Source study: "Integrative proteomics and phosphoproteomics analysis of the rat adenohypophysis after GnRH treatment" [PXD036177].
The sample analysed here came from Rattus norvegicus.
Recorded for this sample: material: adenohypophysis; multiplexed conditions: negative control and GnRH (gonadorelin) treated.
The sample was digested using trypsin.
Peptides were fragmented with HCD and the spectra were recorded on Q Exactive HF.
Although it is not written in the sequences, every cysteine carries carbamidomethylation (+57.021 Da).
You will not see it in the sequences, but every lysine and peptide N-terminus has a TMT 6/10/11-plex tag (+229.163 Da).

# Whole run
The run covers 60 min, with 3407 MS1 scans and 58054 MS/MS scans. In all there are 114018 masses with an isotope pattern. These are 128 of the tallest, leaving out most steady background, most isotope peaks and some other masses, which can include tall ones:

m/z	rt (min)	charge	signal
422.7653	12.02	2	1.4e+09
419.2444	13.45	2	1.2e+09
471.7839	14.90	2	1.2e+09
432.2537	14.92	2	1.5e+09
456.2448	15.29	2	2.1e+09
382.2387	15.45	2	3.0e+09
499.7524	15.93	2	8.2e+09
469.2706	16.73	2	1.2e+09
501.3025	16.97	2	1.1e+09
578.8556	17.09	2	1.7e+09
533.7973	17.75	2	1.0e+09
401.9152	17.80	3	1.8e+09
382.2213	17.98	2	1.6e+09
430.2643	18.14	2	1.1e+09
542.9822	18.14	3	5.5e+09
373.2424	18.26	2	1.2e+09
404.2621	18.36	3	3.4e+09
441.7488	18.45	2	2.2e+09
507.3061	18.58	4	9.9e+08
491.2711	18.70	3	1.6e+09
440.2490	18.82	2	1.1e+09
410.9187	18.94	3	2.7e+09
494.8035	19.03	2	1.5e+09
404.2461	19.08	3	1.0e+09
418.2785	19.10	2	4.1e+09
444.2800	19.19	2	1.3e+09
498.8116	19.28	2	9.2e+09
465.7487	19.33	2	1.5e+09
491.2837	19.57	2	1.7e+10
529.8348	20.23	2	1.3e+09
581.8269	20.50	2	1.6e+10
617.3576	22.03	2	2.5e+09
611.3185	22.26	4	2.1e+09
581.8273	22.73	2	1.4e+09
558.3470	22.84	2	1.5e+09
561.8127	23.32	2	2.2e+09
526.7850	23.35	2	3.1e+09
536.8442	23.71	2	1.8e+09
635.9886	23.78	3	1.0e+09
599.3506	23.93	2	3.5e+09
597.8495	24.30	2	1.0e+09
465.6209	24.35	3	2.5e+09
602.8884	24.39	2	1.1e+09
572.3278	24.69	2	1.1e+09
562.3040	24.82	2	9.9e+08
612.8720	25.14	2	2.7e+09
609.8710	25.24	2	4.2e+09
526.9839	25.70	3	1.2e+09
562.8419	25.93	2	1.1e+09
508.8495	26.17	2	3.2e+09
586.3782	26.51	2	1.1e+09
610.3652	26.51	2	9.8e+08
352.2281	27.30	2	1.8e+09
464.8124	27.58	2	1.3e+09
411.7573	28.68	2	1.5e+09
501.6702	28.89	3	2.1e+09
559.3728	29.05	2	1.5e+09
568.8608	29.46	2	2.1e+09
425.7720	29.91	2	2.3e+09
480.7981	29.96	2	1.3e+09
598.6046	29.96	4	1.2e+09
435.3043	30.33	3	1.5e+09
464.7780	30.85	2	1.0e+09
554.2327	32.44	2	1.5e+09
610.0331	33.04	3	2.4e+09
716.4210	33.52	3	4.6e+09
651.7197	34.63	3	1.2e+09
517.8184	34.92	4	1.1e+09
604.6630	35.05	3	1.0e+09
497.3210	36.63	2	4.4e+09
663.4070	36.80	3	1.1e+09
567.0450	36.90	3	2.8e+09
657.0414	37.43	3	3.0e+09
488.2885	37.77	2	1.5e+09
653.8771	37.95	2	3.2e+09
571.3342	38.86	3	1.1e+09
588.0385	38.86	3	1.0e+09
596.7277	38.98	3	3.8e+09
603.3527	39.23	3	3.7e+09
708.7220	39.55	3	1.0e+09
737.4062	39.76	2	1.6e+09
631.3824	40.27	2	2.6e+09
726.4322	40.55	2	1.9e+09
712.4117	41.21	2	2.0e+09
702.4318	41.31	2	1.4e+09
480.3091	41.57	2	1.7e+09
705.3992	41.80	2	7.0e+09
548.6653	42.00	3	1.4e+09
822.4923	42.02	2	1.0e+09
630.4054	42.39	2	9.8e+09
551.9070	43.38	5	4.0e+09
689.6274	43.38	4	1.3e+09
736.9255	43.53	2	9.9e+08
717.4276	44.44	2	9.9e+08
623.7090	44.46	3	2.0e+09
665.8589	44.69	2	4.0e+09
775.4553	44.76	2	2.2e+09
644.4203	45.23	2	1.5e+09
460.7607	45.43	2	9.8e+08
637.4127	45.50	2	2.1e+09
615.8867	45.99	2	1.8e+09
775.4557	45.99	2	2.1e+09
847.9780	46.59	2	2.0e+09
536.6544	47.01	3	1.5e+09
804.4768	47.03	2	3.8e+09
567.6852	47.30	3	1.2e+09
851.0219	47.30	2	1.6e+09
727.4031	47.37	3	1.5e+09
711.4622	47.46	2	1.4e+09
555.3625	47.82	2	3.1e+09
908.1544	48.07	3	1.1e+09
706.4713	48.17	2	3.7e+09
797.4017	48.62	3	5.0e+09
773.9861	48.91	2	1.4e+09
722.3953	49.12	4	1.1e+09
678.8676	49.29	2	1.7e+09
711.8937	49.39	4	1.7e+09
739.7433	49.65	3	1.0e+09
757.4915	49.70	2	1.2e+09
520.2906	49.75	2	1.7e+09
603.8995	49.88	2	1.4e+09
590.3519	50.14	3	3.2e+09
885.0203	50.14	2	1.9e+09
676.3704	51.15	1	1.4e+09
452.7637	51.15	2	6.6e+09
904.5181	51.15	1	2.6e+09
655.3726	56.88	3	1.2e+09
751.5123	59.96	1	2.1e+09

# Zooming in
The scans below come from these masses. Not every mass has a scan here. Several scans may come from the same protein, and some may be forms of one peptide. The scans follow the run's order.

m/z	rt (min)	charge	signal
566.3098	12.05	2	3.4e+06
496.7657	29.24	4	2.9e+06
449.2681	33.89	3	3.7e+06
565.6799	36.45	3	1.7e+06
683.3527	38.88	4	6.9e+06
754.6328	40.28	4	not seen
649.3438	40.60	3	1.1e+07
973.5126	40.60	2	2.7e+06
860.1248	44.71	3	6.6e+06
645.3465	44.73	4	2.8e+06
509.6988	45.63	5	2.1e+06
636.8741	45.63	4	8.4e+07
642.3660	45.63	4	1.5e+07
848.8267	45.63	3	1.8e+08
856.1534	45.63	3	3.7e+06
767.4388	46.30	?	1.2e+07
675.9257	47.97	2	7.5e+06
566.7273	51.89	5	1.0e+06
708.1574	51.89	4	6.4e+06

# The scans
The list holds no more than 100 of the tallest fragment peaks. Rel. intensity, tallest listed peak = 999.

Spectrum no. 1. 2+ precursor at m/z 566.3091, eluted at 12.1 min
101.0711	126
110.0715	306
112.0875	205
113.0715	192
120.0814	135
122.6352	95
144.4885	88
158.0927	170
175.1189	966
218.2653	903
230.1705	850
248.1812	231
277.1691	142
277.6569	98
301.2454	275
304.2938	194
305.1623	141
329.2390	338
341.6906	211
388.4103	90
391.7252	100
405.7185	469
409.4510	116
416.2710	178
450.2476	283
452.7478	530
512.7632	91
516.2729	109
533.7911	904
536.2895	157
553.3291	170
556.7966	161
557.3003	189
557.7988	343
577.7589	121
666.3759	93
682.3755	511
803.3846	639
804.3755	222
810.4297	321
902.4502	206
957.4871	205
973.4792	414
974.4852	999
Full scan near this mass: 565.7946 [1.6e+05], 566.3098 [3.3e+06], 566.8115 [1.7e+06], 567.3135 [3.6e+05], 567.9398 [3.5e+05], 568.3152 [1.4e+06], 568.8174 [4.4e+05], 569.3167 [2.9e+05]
Proposed sequence: VSHEQFR (98%)
From: non-specific serine/threonine protein kinase (Pak4, F7FL63)
Interpreted peaks: 101.0711 (immonium Q), 110.0715 (immonium H), 112.0875 (immonium R-NH3), 120.0814 (immonium F), 158.0927 (y1-NH3), 175.1189 (y1), 230.1705 (intact tag), 301.2454 (a1), 305.1623 (y2-NH3), 329.2390 (b1), 341.6906 (b4++), 405.7185 (b5++), 416.2710 (b2), 450.2476 (y3), 553.3291 (b3), 557.3003 (precursor-H2O++), 557.7988 (precursor-NH3++), 682.3755 (b4), 803.3846 (y6), 810.4297 (b5), 957.4871 (b6)

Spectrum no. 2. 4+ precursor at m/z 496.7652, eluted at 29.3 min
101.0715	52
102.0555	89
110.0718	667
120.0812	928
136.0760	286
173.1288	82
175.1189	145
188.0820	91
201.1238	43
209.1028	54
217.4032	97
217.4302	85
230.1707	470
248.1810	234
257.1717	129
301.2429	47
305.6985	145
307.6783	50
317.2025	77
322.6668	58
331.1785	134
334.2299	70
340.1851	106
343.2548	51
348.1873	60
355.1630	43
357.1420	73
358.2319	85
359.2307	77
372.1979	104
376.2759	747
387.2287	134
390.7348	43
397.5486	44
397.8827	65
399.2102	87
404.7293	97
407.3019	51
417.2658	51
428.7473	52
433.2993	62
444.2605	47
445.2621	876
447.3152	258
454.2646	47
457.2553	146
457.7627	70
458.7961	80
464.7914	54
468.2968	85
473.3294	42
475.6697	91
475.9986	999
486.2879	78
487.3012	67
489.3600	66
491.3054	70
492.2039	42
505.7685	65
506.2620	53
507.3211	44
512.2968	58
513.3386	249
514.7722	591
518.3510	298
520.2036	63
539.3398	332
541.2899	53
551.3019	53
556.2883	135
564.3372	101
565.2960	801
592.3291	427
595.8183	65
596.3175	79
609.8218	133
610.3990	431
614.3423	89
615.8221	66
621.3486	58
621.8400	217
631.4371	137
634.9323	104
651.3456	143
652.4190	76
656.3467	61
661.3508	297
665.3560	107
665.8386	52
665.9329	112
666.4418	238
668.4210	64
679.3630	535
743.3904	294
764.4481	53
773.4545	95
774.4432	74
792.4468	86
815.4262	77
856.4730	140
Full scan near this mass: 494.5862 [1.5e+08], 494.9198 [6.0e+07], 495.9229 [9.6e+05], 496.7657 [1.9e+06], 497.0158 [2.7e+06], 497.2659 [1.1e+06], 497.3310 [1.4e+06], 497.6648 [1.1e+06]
Proposed sequence: SQFSLTNGM[+15.9949]YPHK (99%)
From: Large ribosomal subunit protein eL6 (Rpl6, P21533)
Interpreted peaks: 101.0715 (immonium Q), 110.0718 (immonium H), 120.0812 (immonium F), 136.0760 (immonium Y), 230.1707 (intact tag), 257.1717 (y2++), 305.6985 (y3++), 317.2025 (b1), 376.2759 (y1), 387.2287 (y4++), 417.2658 (a2), 445.2621 (b2), 513.3386 (y2), 564.3372 (a3), 592.3291 (b3), 661.3508 (b4-H2O), 679.3630 (b4), 764.4481 (a5), 773.4545 (y4), 774.4432 (b5-H2O), 792.4468 (b5)

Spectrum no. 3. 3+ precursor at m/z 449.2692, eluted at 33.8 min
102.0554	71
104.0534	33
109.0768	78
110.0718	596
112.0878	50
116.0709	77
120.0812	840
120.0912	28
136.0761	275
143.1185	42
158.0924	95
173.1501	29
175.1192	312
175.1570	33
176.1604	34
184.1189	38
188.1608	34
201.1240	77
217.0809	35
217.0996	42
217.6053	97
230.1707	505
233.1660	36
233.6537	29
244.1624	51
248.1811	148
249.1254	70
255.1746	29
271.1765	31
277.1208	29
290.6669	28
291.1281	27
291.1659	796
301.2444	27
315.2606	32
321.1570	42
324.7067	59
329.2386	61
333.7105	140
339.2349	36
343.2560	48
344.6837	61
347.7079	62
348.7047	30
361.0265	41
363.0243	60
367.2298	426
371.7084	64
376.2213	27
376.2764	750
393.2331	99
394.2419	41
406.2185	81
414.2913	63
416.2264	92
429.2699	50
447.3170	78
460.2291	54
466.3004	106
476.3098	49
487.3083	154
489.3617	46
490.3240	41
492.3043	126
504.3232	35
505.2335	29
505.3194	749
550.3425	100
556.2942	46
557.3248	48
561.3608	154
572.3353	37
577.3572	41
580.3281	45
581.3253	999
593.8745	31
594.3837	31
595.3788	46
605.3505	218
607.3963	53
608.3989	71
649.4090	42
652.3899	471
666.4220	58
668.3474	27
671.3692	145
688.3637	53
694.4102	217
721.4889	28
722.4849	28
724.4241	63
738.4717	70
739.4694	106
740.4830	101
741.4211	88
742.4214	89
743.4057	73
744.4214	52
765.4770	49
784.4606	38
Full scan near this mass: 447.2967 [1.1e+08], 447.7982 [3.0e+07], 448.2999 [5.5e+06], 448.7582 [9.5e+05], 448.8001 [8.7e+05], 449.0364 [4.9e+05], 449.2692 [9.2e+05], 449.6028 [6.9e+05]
Proposed sequence: HVDIFEK (99%)
From: Sentrin-specific protease 6 (Senp6, F1LU78)
Interpreted peaks: 102.0554 (immonium E), 110.0718 (immonium H), 120.0812 (immonium F), 184.1189 (b1++), 230.1707 (intact tag), 233.6537 (b2++), 249.1254 (int FE-CO), 277.1208 (int FE), 291.1659 (b3++), 339.2349 (a1), 347.7079 (b4++), 367.2298 (b1), 376.2764 (y1), 466.3004 (b2), 487.3083 (y2-H2O), 505.2335 (int DIFE), 505.3194 (y2), 581.3253 (b3), 652.3899 (y3), 694.4102 (b4), 765.4770 (y4)

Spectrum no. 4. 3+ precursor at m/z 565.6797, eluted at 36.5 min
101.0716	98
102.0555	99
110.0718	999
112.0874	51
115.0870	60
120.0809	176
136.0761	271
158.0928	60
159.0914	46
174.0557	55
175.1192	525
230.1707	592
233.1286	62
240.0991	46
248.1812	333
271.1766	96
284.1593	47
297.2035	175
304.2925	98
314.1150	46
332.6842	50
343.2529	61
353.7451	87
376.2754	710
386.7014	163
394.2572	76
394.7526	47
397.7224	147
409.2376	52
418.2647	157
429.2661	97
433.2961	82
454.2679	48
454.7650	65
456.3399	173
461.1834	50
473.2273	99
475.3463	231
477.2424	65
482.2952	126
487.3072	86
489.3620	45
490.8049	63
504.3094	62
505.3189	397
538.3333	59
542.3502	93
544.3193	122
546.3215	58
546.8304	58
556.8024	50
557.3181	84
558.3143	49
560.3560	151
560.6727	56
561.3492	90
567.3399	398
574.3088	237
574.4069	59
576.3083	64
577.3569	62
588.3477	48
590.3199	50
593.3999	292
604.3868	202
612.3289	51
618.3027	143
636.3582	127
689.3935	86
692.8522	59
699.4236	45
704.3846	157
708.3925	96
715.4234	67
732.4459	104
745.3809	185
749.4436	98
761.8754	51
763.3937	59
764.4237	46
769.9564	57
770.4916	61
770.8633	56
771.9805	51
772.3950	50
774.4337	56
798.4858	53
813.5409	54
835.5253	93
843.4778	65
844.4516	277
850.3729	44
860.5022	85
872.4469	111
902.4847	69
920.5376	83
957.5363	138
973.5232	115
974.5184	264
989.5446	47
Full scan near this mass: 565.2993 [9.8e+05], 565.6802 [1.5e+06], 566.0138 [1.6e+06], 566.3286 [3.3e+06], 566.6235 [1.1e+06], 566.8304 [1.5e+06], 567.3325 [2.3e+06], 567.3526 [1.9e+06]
Proposed sequence: ILHLEQQVEK (99%)
From: THAP domain-containing protein 1 (Thap1, Q5U208)
Interpreted peaks: 101.0716 (immonium Q), 102.0555 (immonium E), 110.0718 (immonium H), 230.1707 (intact tag), 297.2035 (b3++), 343.2529 (b1), 353.7451 (b4++), 376.2754 (y1), 418.2647 (b5++), 456.3399 (b2), 482.2952 (b6++), 487.3072 (y2-H2O), 505.3189 (y2), 546.3215 (b7++), 593.3999 (b3), 604.3868 (y3), 715.4234 (y4-NH3), 732.4459 (y4), 835.5253 (b5), 843.4778 (y5-NH3), 860.5022 (y5), 989.5446 (y6)

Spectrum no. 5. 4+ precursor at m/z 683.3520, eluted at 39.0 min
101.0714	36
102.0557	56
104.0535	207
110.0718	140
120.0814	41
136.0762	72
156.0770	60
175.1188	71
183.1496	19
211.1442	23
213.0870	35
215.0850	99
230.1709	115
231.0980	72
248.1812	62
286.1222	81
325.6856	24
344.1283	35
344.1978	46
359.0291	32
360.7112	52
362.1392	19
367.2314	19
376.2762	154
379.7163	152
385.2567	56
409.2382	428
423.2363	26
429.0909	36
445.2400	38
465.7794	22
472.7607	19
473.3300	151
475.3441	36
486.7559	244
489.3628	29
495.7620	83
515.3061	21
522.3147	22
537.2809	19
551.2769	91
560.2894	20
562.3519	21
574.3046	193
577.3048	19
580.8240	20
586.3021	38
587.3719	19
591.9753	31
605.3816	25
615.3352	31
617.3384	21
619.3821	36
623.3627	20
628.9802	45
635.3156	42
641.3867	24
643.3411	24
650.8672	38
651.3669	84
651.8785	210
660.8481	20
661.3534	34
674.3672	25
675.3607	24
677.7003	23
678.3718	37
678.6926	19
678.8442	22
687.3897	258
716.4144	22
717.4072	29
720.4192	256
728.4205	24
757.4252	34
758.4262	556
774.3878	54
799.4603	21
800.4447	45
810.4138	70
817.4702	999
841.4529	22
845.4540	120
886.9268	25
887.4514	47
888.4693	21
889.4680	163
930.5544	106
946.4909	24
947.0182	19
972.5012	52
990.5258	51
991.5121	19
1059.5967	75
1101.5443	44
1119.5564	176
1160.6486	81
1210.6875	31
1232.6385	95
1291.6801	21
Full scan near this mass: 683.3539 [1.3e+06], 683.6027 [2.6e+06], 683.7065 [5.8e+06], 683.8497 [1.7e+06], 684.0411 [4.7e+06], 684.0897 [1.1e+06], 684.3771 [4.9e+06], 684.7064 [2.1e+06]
Proposed sequence: KPTEDMCLADHQPLPDFTR picked at isotope +1 (45%)
From: Bromodomain adjacent to zinc finger domain, 2A (Baz2a, A0ABK0LBX1), if the peptide is right
Interpreted peaks: 101.0714 (immonium Q), 102.0557 (immonium E), 104.0535 (immonium M), 110.0718 (immonium H), 120.0814 (immonium F), 175.1188 (y1), 230.1709 (intact tag), 423.2363 (y3), 515.3061 (b5++), 580.8240 (b6++), 586.3021 (b11+++), 628.9802 (b12+++), 635.3156 (y5), 660.8481 (b7++), 661.3534 (b7++ 13C), 678.8442 (precursor-NH3++++), 810.4138 (b10++), 845.4540 (y7), 991.5121 (b13++), 1160.6486 (b6)

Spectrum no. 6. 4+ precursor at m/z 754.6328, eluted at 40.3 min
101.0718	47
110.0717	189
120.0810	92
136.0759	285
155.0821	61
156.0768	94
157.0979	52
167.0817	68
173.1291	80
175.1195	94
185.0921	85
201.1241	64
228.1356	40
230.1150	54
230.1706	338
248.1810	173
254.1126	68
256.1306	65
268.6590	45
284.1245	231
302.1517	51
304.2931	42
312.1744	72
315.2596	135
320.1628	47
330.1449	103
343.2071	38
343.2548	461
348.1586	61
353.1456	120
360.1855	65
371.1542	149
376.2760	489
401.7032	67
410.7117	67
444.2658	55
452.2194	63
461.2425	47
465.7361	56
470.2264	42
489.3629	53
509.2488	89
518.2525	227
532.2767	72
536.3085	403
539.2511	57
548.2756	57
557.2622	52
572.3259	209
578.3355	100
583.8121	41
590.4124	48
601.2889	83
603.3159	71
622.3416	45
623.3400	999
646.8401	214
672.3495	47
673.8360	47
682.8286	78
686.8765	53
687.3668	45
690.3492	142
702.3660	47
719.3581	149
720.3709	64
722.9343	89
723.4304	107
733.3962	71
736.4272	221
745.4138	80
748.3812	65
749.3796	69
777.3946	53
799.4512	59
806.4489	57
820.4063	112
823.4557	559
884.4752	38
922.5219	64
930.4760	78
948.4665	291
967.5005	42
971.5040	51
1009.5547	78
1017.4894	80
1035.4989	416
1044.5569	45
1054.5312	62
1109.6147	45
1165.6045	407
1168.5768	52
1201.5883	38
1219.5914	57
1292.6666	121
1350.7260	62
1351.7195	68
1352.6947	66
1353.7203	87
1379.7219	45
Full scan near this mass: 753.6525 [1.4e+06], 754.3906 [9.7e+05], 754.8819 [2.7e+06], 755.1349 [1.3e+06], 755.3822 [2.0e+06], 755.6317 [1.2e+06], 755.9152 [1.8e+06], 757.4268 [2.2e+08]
Proposed sequence: unassigned

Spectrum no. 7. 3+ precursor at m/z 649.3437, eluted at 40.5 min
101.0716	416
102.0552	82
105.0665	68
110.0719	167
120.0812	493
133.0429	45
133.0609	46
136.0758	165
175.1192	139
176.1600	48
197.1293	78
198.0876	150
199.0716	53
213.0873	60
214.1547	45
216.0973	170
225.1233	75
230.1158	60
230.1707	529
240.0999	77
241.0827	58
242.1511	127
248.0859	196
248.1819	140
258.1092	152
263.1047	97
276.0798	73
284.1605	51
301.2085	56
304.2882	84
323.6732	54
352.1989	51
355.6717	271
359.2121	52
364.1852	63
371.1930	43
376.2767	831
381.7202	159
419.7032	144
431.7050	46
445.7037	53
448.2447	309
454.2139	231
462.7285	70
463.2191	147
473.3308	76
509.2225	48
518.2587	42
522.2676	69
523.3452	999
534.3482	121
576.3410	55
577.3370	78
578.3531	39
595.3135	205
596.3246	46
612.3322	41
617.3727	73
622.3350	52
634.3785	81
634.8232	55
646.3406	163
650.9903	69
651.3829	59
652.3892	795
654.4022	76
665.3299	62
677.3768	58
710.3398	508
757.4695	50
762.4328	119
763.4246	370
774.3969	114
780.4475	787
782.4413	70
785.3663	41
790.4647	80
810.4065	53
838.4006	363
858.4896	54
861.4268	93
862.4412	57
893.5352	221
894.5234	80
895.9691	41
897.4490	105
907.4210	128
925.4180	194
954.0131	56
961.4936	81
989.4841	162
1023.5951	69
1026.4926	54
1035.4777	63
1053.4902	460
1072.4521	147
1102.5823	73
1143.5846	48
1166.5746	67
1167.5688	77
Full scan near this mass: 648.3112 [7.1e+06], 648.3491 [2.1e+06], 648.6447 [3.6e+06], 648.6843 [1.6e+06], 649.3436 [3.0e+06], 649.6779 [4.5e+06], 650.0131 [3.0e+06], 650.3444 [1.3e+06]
Proposed sequence: AM[+15.9949]FDQSQIQEFK (99%)
From: Myosin regulatory light chain RLC-A (Rlc-a, P13832) (or a close relative)
Interpreted peaks: 101.0716 (immonium Q), 102.0552 (immonium E), 120.0812 (immonium F), 198.0876 (int QS-H2O), 214.1547 (int QI-CO), 216.0973 (int QS), 230.1158 (int QE-CO), 230.1707 (intact tag), 240.0999 (int QE-H2O), 242.1511 (int QI), 258.1092 (int QE), 263.1047 (int FD), 301.2085 (b1), 371.1930 (int IQE), 376.2767 (y1), 381.7202 (y4-H2O++), 448.2447 (b2), 518.2587 (int IQEF), 523.3452 (y2), 595.3135 (b3), 634.3785 (y3-H2O), 646.3406 (b4-CH4SO), 652.3892 (y3), 710.3398 (b4), 762.4328 (y4-H2O), 763.4246 (y4-NH3), 774.3969 (b5-CH4SO), 780.4475 (y4), 810.4065 (a5), 838.4006 (b5), 861.4268 (b6-CH4SO), 893.5352 (y5), 907.4210 (b6-H2O), 1035.4777 (b7-H2O), 1053.4902 (b7), 1102.5823 (b8-CH4SO), 1166.5746 (b8), 1167.5688 (b8 13C)

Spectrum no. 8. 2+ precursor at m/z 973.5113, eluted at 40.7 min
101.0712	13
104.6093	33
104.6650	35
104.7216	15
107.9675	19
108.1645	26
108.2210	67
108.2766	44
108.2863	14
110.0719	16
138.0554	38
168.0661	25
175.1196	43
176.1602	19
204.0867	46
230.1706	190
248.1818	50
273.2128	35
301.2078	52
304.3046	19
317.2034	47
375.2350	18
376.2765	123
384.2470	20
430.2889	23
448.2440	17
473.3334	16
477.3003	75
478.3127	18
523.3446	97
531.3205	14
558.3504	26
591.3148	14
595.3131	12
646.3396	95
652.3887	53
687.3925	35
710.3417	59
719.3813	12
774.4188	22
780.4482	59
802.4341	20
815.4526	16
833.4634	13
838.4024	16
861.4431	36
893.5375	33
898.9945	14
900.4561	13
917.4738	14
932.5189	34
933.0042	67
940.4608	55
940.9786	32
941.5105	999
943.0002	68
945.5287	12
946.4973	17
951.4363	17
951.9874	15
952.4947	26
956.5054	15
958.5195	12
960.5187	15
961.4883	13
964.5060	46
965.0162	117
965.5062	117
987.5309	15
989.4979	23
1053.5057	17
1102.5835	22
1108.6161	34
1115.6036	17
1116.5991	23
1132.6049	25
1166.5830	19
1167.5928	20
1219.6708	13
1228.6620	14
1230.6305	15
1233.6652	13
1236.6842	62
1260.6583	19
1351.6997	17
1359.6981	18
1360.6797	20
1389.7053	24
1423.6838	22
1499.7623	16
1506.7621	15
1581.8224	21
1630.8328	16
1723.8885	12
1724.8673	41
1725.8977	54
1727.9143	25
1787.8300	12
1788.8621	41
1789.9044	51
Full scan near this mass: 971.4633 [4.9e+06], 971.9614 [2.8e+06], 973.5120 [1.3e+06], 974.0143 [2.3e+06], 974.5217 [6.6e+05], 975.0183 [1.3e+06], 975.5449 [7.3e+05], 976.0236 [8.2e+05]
Same neutral mass as scan 7, at another charge and at about the same time. Shared peaks include that scan's b5, b7, b8, y1, y2, y3, y4 and y5.
Proposed sequence: AM[+15.9949]FDQSQIQEFK (99%)
From: Myosin regulatory light chain RLC-A (Rlc-a, P13832) (or a close relative)
Interpreted peaks: 101.0712 (immonium Q), 230.1706 (intact tag), 273.2128 (a1), 301.2078 (b1), 376.2765 (y1), 384.2470 (b2-CH4SO), 448.2440 (b2), 523.3446 (y2), 595.3131 (b3), 646.3396 (b4-CH4SO), 652.3887 (y3), 710.3417 (b4), 780.4482 (y4), 838.4024 (b5), 893.5375 (y5), 941.5105 (precursor-CH4SO++), 964.5060 (precursor-H2O++), 989.4979 (b7-CH4SO), 1053.5057 (b7), 1102.5835 (b8-CH4SO), 1108.6161 (y7), 1166.5830 (b8), 1167.5928 (b8 13C), 1219.6708 (y8-NH3), 1230.6305 (b9-CH4SO), 1236.6842 (y8), 1351.6997 (y9), 1423.6838 (b10), 1581.8224 (y11-CH4SO)

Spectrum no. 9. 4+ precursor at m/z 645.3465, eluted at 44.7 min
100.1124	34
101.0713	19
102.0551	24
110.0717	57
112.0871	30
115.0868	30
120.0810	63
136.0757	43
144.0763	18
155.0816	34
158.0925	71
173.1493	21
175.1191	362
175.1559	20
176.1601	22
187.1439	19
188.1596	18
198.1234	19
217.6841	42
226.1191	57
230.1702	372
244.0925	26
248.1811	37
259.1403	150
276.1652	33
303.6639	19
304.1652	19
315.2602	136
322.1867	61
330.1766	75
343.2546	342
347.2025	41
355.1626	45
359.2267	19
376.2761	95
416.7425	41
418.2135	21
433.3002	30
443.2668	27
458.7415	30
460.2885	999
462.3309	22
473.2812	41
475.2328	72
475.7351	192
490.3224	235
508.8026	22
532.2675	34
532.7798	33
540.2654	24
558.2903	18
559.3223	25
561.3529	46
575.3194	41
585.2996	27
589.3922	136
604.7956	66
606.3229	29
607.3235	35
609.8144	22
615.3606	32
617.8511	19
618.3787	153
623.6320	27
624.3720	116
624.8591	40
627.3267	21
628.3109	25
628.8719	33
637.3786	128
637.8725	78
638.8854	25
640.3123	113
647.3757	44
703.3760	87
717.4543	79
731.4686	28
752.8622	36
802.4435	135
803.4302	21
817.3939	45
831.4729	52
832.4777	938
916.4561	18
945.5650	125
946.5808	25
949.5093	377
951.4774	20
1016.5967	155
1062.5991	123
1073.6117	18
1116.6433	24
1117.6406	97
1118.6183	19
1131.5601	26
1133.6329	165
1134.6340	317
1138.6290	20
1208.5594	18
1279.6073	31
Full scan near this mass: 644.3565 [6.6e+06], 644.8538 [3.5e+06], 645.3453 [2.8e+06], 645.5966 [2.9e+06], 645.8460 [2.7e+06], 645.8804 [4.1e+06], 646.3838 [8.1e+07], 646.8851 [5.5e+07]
Proposed sequence: LFSSHDYEAPQEITLGANK (99%)
From: peptidylprolyl isomerase (Fkbp10, Q5U2V1)
Interpreted peaks: 101.0713 (immonium Q), 102.0551 (immonium E), 110.0717 (immonium H), 120.0810 (immonium F), 136.0757 (immonium Y), 230.1702 (intact tag), 315.2602 (a1), 343.2546 (b1), 376.2761 (y1), 458.7415 (b6++), 462.3309 (a2), 490.3224 (b2), 540.2654 (b7++), 561.3529 (y3), 604.7956 (b8++), 618.3787 (y4), 640.3123 (b9++), 731.4686 (y5), 752.8622 (b11++), 817.3939 (b12++), 916.4561 (b6), 1208.5594 (b8), 1279.6073 (b9)

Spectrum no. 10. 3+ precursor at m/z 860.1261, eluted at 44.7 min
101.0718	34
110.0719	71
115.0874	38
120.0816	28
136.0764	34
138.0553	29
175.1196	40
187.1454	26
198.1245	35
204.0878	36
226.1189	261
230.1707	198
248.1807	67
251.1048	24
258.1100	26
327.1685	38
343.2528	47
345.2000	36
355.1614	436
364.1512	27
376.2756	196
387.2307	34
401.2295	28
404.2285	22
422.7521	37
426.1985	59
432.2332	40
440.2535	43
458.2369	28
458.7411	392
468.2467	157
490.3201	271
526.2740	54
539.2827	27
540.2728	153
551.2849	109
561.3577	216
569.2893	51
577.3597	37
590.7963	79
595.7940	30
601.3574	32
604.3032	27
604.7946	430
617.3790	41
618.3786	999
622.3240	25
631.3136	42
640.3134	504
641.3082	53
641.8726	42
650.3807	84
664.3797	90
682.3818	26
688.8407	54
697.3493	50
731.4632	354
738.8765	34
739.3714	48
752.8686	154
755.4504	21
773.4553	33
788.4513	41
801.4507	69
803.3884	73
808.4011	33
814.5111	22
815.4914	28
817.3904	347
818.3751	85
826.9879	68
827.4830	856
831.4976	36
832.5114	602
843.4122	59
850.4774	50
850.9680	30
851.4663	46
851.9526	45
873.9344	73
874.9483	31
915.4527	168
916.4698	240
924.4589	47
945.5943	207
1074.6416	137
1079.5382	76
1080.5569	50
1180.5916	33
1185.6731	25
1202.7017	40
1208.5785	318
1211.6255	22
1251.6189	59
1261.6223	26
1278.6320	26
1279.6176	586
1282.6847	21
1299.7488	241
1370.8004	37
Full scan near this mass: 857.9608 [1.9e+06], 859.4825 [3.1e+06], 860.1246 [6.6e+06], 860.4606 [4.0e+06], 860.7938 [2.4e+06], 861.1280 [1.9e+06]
The same neutral mass as scan 9, at another charge and at about the same time. Shared peaks include that scan's b9, b9++, b11++, b12++, y1, y3, y4 and y5.
Proposed sequence: LFSSHDYEAPQEITLGANK (99%)
From: peptidylprolyl isomerase (Fkbp10, Q5U2V1)
Interpreted peaks: 101.0718 (immonium Q), 110.0719 (immonium H), 120.0816 (immonium F), 136.0764 (immonium Y), 198.1245 (int PQ-CO), 226.1189 (int PQ), 230.1707 (intact tag), 258.1100 (int QE), 343.2528 (b1), 355.1614 (int PQE), 364.1512 (int YEA), 376.2756 (y1), 401.2295 (b5++), 426.1985 (int EAPQ), 458.7411 (b6++), 468.2467 (int PQEI), 490.3201 (b2), 540.2728 (b7++), 561.3577 (y3), 577.3597 (b3), 595.7940 (b8-H2O++), 601.3574 (y4-NH3), 604.7946 (b8++), 618.3786 (y4), 631.3136 (b9-H2O++), 640.3134 (b9++), 641.8726 (y10-NH3++), 650.3807 (y10++), 682.3818 (int PQEITL), 688.8407 (b10++), 731.4632 (y5), 752.8686 (b11++), 773.4553 (a5), 801.4507 (b5), 815.4914 (y6-NH3), 817.3904 (b12++), 832.5114 (y6), 873.9344 (b13++), 915.4527 (b14-H2O++), 916.4698 (b6), 924.4589 (b14++), 945.5943 (y7), 1074.6416 (y8), 1079.5382 (b7), 1180.5916 (a8), 1185.6731 (y9-NH3), 1202.7017 (y9), 1208.5785 (b8), 1251.6189 (a9), 1261.6223 (b9-H2O), 1279.6176 (b9), 1299.7488 (y10), 1370.8004 (y11)

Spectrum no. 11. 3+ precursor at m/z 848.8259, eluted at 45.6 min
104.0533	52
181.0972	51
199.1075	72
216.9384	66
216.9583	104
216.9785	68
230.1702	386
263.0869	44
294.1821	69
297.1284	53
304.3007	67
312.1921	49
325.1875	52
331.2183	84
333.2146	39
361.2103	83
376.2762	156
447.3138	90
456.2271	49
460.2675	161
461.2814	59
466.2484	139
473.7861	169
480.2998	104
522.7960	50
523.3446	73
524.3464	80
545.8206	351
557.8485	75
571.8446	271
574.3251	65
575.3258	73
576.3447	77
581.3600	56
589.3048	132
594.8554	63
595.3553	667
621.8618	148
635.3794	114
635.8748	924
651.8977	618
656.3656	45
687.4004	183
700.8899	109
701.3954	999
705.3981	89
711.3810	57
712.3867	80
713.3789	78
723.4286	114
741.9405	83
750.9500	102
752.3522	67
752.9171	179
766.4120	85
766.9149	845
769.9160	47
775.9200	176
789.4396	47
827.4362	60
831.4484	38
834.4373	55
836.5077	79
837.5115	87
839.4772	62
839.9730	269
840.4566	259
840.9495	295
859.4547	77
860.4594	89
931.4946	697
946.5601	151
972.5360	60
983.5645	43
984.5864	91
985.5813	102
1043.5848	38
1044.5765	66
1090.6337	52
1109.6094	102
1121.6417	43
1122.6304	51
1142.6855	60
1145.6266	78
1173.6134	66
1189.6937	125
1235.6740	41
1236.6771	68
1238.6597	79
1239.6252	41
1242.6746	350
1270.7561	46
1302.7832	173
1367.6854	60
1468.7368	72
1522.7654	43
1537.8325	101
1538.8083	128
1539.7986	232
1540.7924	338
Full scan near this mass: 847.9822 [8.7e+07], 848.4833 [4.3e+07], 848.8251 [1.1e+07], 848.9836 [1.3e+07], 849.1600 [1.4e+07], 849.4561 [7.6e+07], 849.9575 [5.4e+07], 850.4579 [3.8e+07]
Proposed sequence: KGESVMVLPTLPEEEAK (99%)
From: Peroxiredoxin-6 (Prdx6, O35244)
Interpreted peaks: 104.0533 (immonium M), 230.1702 (intact tag), 294.1821 (int LPT-H2O), 312.1921 (int LPT), 376.2762 (y1), 447.3138 (y2), 466.2484 (y6++), 480.2998 (b5++), 522.7960 (y7++), 545.8206 (b6++), 595.3553 (b7++), 651.8977 (b8++), 705.3981 (y4), 741.9405 (b10-H2O++), 750.9500 (b10++), 834.4373 (y5), 931.4946 (y6), 1044.5765 (y7), 1090.6337 (b6), 1145.6266 (y8), 1189.6937 (b7), 1242.6746 (y9), 1302.7832 (b8)
Another precursor seems to contribute: MVNHFIAEFK, charge 2, m/z 847.48; its peaks: 523.3446 (y2), 574.3251 (b3), 711.3810 (b4), 723.4286 (y4), 836.5077 (y5)

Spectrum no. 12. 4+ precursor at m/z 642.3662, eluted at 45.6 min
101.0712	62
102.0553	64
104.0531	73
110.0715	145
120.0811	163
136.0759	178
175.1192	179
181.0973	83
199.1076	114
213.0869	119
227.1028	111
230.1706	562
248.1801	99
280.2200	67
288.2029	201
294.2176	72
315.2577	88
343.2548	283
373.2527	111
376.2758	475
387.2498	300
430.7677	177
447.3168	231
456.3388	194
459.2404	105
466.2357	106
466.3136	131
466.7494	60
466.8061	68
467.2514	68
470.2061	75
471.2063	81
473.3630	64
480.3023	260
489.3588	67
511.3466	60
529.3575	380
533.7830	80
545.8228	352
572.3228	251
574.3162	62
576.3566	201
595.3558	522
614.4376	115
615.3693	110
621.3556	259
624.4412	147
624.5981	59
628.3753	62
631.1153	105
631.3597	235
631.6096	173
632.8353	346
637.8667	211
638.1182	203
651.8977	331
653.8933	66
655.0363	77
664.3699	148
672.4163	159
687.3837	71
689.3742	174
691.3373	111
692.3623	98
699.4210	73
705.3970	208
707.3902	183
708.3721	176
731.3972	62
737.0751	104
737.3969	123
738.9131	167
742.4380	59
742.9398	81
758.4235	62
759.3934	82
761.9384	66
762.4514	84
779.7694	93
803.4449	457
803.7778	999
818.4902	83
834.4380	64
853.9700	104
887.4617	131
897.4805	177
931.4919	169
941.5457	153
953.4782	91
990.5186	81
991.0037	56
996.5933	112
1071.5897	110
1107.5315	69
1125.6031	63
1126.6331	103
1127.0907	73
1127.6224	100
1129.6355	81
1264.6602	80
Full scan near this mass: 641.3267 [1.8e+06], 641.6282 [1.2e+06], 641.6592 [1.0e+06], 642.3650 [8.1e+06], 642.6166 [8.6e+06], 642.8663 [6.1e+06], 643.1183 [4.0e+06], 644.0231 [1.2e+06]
Proposed sequence: unidentified

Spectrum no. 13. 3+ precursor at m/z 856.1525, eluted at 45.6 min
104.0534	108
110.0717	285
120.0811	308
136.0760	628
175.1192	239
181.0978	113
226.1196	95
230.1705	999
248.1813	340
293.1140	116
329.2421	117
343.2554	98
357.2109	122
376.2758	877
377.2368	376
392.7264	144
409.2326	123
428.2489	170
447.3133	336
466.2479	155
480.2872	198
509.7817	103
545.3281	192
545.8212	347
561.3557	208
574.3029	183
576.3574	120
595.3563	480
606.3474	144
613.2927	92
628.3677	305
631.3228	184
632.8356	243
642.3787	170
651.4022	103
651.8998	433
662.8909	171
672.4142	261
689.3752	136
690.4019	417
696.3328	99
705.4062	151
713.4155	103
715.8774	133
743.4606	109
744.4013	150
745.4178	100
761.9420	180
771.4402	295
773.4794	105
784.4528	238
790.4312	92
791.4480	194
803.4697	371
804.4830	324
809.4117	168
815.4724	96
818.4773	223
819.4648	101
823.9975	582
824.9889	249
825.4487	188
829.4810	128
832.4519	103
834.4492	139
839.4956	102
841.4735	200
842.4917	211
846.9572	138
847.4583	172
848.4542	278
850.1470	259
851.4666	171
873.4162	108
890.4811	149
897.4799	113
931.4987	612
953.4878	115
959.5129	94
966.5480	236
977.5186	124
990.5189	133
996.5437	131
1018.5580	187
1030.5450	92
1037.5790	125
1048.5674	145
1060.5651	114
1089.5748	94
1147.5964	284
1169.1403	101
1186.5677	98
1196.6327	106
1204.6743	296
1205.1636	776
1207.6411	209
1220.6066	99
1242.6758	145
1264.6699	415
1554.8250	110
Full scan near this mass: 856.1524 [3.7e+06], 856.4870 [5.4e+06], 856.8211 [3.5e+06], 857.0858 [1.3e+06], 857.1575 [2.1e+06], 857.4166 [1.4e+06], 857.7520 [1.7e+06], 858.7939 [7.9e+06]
Proposed sequence: none found

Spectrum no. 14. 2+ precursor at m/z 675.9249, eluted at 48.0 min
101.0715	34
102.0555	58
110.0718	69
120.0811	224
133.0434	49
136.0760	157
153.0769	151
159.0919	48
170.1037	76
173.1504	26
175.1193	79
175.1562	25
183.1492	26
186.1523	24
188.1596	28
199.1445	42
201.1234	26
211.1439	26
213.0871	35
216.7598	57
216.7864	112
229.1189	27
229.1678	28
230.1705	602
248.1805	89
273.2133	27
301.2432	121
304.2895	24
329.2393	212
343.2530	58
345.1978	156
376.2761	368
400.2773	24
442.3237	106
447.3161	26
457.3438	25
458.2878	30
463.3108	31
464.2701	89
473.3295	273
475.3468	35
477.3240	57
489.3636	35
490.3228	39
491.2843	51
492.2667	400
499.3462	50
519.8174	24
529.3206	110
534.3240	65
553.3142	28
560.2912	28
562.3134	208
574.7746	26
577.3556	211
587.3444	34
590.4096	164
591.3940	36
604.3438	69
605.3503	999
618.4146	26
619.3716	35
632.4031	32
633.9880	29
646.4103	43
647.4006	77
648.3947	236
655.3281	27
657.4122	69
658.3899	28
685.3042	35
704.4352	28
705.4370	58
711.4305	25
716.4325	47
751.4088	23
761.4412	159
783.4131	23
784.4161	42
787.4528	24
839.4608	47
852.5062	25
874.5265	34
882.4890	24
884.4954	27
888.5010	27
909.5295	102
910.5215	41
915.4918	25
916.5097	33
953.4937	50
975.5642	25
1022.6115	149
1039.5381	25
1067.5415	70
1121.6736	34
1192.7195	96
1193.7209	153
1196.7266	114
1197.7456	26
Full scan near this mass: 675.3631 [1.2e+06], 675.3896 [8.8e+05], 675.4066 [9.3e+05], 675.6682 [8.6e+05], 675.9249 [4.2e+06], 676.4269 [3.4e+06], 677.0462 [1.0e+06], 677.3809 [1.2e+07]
Proposed sequence: VLGFDLTK (99%)
From: Bromodomain adjacent to zinc finger domain, 2A (Baz2a, A0ABK0LBX1)
Interpreted peaks: 120.0811 (immonium F), 230.1705 (intact tag), 301.2432 (a1), 329.2393 (b1), 376.2761 (y1), 442.3237 (b2), 477.3240 (y2), 499.3462 (b3), 590.4096 (y3), 618.4146 (a4), 646.4103 (b4), 705.4370 (y4), 761.4412 (b5), 852.5062 (y5), 874.5265 (b6), 909.5295 (y6), 1022.6115 (y7)

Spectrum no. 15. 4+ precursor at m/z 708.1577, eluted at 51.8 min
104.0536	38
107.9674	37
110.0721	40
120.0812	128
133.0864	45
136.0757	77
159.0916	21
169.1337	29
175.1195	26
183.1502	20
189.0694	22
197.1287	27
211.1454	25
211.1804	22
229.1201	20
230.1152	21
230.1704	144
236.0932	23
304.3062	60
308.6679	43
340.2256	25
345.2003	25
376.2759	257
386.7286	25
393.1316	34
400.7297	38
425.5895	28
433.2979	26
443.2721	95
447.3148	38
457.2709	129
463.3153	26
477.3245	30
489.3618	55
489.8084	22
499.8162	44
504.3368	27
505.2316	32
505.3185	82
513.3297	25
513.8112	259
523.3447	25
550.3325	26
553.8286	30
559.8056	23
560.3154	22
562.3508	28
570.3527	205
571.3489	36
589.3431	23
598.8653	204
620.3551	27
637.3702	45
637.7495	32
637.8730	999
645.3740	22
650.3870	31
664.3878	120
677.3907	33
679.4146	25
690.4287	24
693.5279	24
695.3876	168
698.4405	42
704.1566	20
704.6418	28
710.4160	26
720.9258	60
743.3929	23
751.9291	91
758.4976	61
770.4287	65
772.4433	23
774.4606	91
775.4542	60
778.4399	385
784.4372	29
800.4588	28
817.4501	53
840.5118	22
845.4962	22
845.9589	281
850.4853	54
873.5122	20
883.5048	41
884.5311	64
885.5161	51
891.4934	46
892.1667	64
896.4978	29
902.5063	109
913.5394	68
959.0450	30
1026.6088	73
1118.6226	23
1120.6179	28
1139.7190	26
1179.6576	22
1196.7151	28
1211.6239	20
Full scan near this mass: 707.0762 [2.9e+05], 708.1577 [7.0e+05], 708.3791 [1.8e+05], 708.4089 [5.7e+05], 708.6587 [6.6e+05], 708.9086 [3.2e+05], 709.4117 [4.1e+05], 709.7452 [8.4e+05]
Proposed sequence: DRDLAILLGMLDPAEKDEK (99%)
From: Peroxiredoxin-6 (Prdx6, O35244)
Interpreted peaks: 104.0536 (immonium M), 189.0694 (int GM), 229.1201 (int DL), 230.1704 (intact tag), 308.6679 (b3++), 345.2003 (b1), 376.2759 (y1), 400.7297 (b5++), 425.5895 (y7+++), 457.2709 (b6++), 505.3185 (y2), 513.8112 (b7++), 553.8286 (y5++), 570.3527 (b8++), 589.3431 (y6++), 598.8653 (b9++), 620.3551 (y3), 637.8730 (y7++), 664.3878 (b10++), 677.3907 (y14+++), 695.3876 (y8++), 720.9258 (b11++), 751.9291 (y9++), 770.4287 (int PAEKD), 778.4399 (b12++), 800.4588 (b5), 817.4501 (y10++), 845.9589 (y11++), 896.4978 (b6-NH3), 902.5063 (y12++), 913.5394 (b6), 959.0450 (y13++), 1026.6088 (b7), 1139.7190 (b8), 1196.7151 (b9)

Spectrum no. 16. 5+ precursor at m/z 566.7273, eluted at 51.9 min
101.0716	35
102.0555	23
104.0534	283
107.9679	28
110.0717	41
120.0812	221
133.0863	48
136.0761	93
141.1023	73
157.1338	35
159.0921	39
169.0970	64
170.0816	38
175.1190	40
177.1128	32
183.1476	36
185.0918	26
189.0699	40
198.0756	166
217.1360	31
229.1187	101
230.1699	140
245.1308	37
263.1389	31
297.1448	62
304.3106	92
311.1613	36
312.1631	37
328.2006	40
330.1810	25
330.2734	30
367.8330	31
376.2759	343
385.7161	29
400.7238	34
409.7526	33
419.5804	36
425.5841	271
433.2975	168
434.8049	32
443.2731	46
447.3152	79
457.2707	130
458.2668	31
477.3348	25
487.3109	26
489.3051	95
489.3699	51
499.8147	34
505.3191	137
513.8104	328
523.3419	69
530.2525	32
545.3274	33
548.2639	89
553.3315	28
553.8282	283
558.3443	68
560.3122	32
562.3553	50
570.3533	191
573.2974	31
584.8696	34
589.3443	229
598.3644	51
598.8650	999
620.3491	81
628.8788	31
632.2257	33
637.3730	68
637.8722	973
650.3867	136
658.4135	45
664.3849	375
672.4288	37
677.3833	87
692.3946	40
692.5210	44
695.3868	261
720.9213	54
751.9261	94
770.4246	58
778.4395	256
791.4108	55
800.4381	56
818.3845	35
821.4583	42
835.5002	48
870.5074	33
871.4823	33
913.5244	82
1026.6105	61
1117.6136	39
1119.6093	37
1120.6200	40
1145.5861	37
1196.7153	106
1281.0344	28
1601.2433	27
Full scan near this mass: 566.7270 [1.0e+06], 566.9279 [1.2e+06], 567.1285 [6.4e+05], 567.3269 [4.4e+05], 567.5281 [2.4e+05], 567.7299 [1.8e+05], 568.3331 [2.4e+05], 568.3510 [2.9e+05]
Same neutral mass as scan 15, at another charge and at about the same time. The peaks in common include scan 15's y3, y5++, y6++, y7++, y7+++, y8++, y9++ and y14+++.
Proposed sequence: DRDLAILLGMLDPAEKDEK (99%)
From: Peroxiredoxin-6 (Prdx6, O35244)
Interpreted peaks: 102.0555 (immonium E), 104.0534 (immonium M), 141.1023 (int PA-CO), 169.0970 (int PA), 189.0699 (int GM), 217.1360 (int ML-CO), 229.1187 (int DL), 230.1699 (intact tag), 245.1308 (int ML), 376.2759 (y1), 400.7238 (b5++), 425.5841 (y7+++), 457.2707 (b6++), 487.3109 (y2-H2O), 489.3051 (y4++), 505.3191 (y2), 513.8104 (b7++), 553.8282 (y5++), 558.3443 (int AEK), 570.3533 (b8++), 589.3443 (y6++), 598.8650 (b9++), 620.3491 (y3), 637.8722 (y7++), 664.3849 (b10++), 677.3833 (y14+++), 695.3868 (y8++), 720.9213 (b11++), 751.9261 (y9++), 770.4246 (int PAEKD), 778.4395 (b12++), 800.4381 (b5), 913.5244 (b6), 1026.6105 (b7), 1196.7153 (b9)

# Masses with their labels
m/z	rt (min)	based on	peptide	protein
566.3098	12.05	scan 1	VSHEQFR	Pak4
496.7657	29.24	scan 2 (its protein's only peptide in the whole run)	SQFSLTNGM[+15.9949]YPHK	Rpl6 (rests on one peptide)
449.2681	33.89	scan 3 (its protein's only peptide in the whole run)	HVDIFEK	Senp6 (rests on one peptide)
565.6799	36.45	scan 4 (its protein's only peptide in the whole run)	ILHLEQQVEK	Thap1 (rests on one peptide)
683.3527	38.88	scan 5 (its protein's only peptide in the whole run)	KPTEDMCLADHQPLPDFTR picked at isotope +1 (only a guess)	Baz2a, if the peptide is right (rests on one peptide)
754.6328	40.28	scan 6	no label	-
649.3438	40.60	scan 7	AM[+15.9949]FDQSQIQEFK	Rlc-a (or a close relative)
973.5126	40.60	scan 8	AM[+15.9949]FDQSQIQEFK	Rlc-a (or a close relative)
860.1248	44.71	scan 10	LFSSHDYEAPQEITLGANK	Fkbp10
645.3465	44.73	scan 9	LFSSHDYEAPQEITLGANK	Fkbp10
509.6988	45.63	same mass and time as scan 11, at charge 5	KGESVMVLPTLPEEEAK	Prdx6
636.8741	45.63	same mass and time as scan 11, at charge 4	KGESVMVLPTLPEEEAK	Prdx6
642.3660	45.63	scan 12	no label	-
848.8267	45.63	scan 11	KGESVMVLPTLPEEEAK	Prdx6
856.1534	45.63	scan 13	no label	-
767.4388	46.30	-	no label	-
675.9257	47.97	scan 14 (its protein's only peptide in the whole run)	VLGFDLTK	Baz2a (rests on one peptide)
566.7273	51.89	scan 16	DRDLAILLGMLDPAEKDEK	Prdx6
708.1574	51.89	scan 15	DRDLAILLGMLDPAEKDEK	Prdx6

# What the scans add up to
- Scans 11, 15 and 16: 2 peptides of Peroxiredoxin-6 (Prdx6, O35244). These scans cover residues 107-125 and 183-199 of its 224 residues.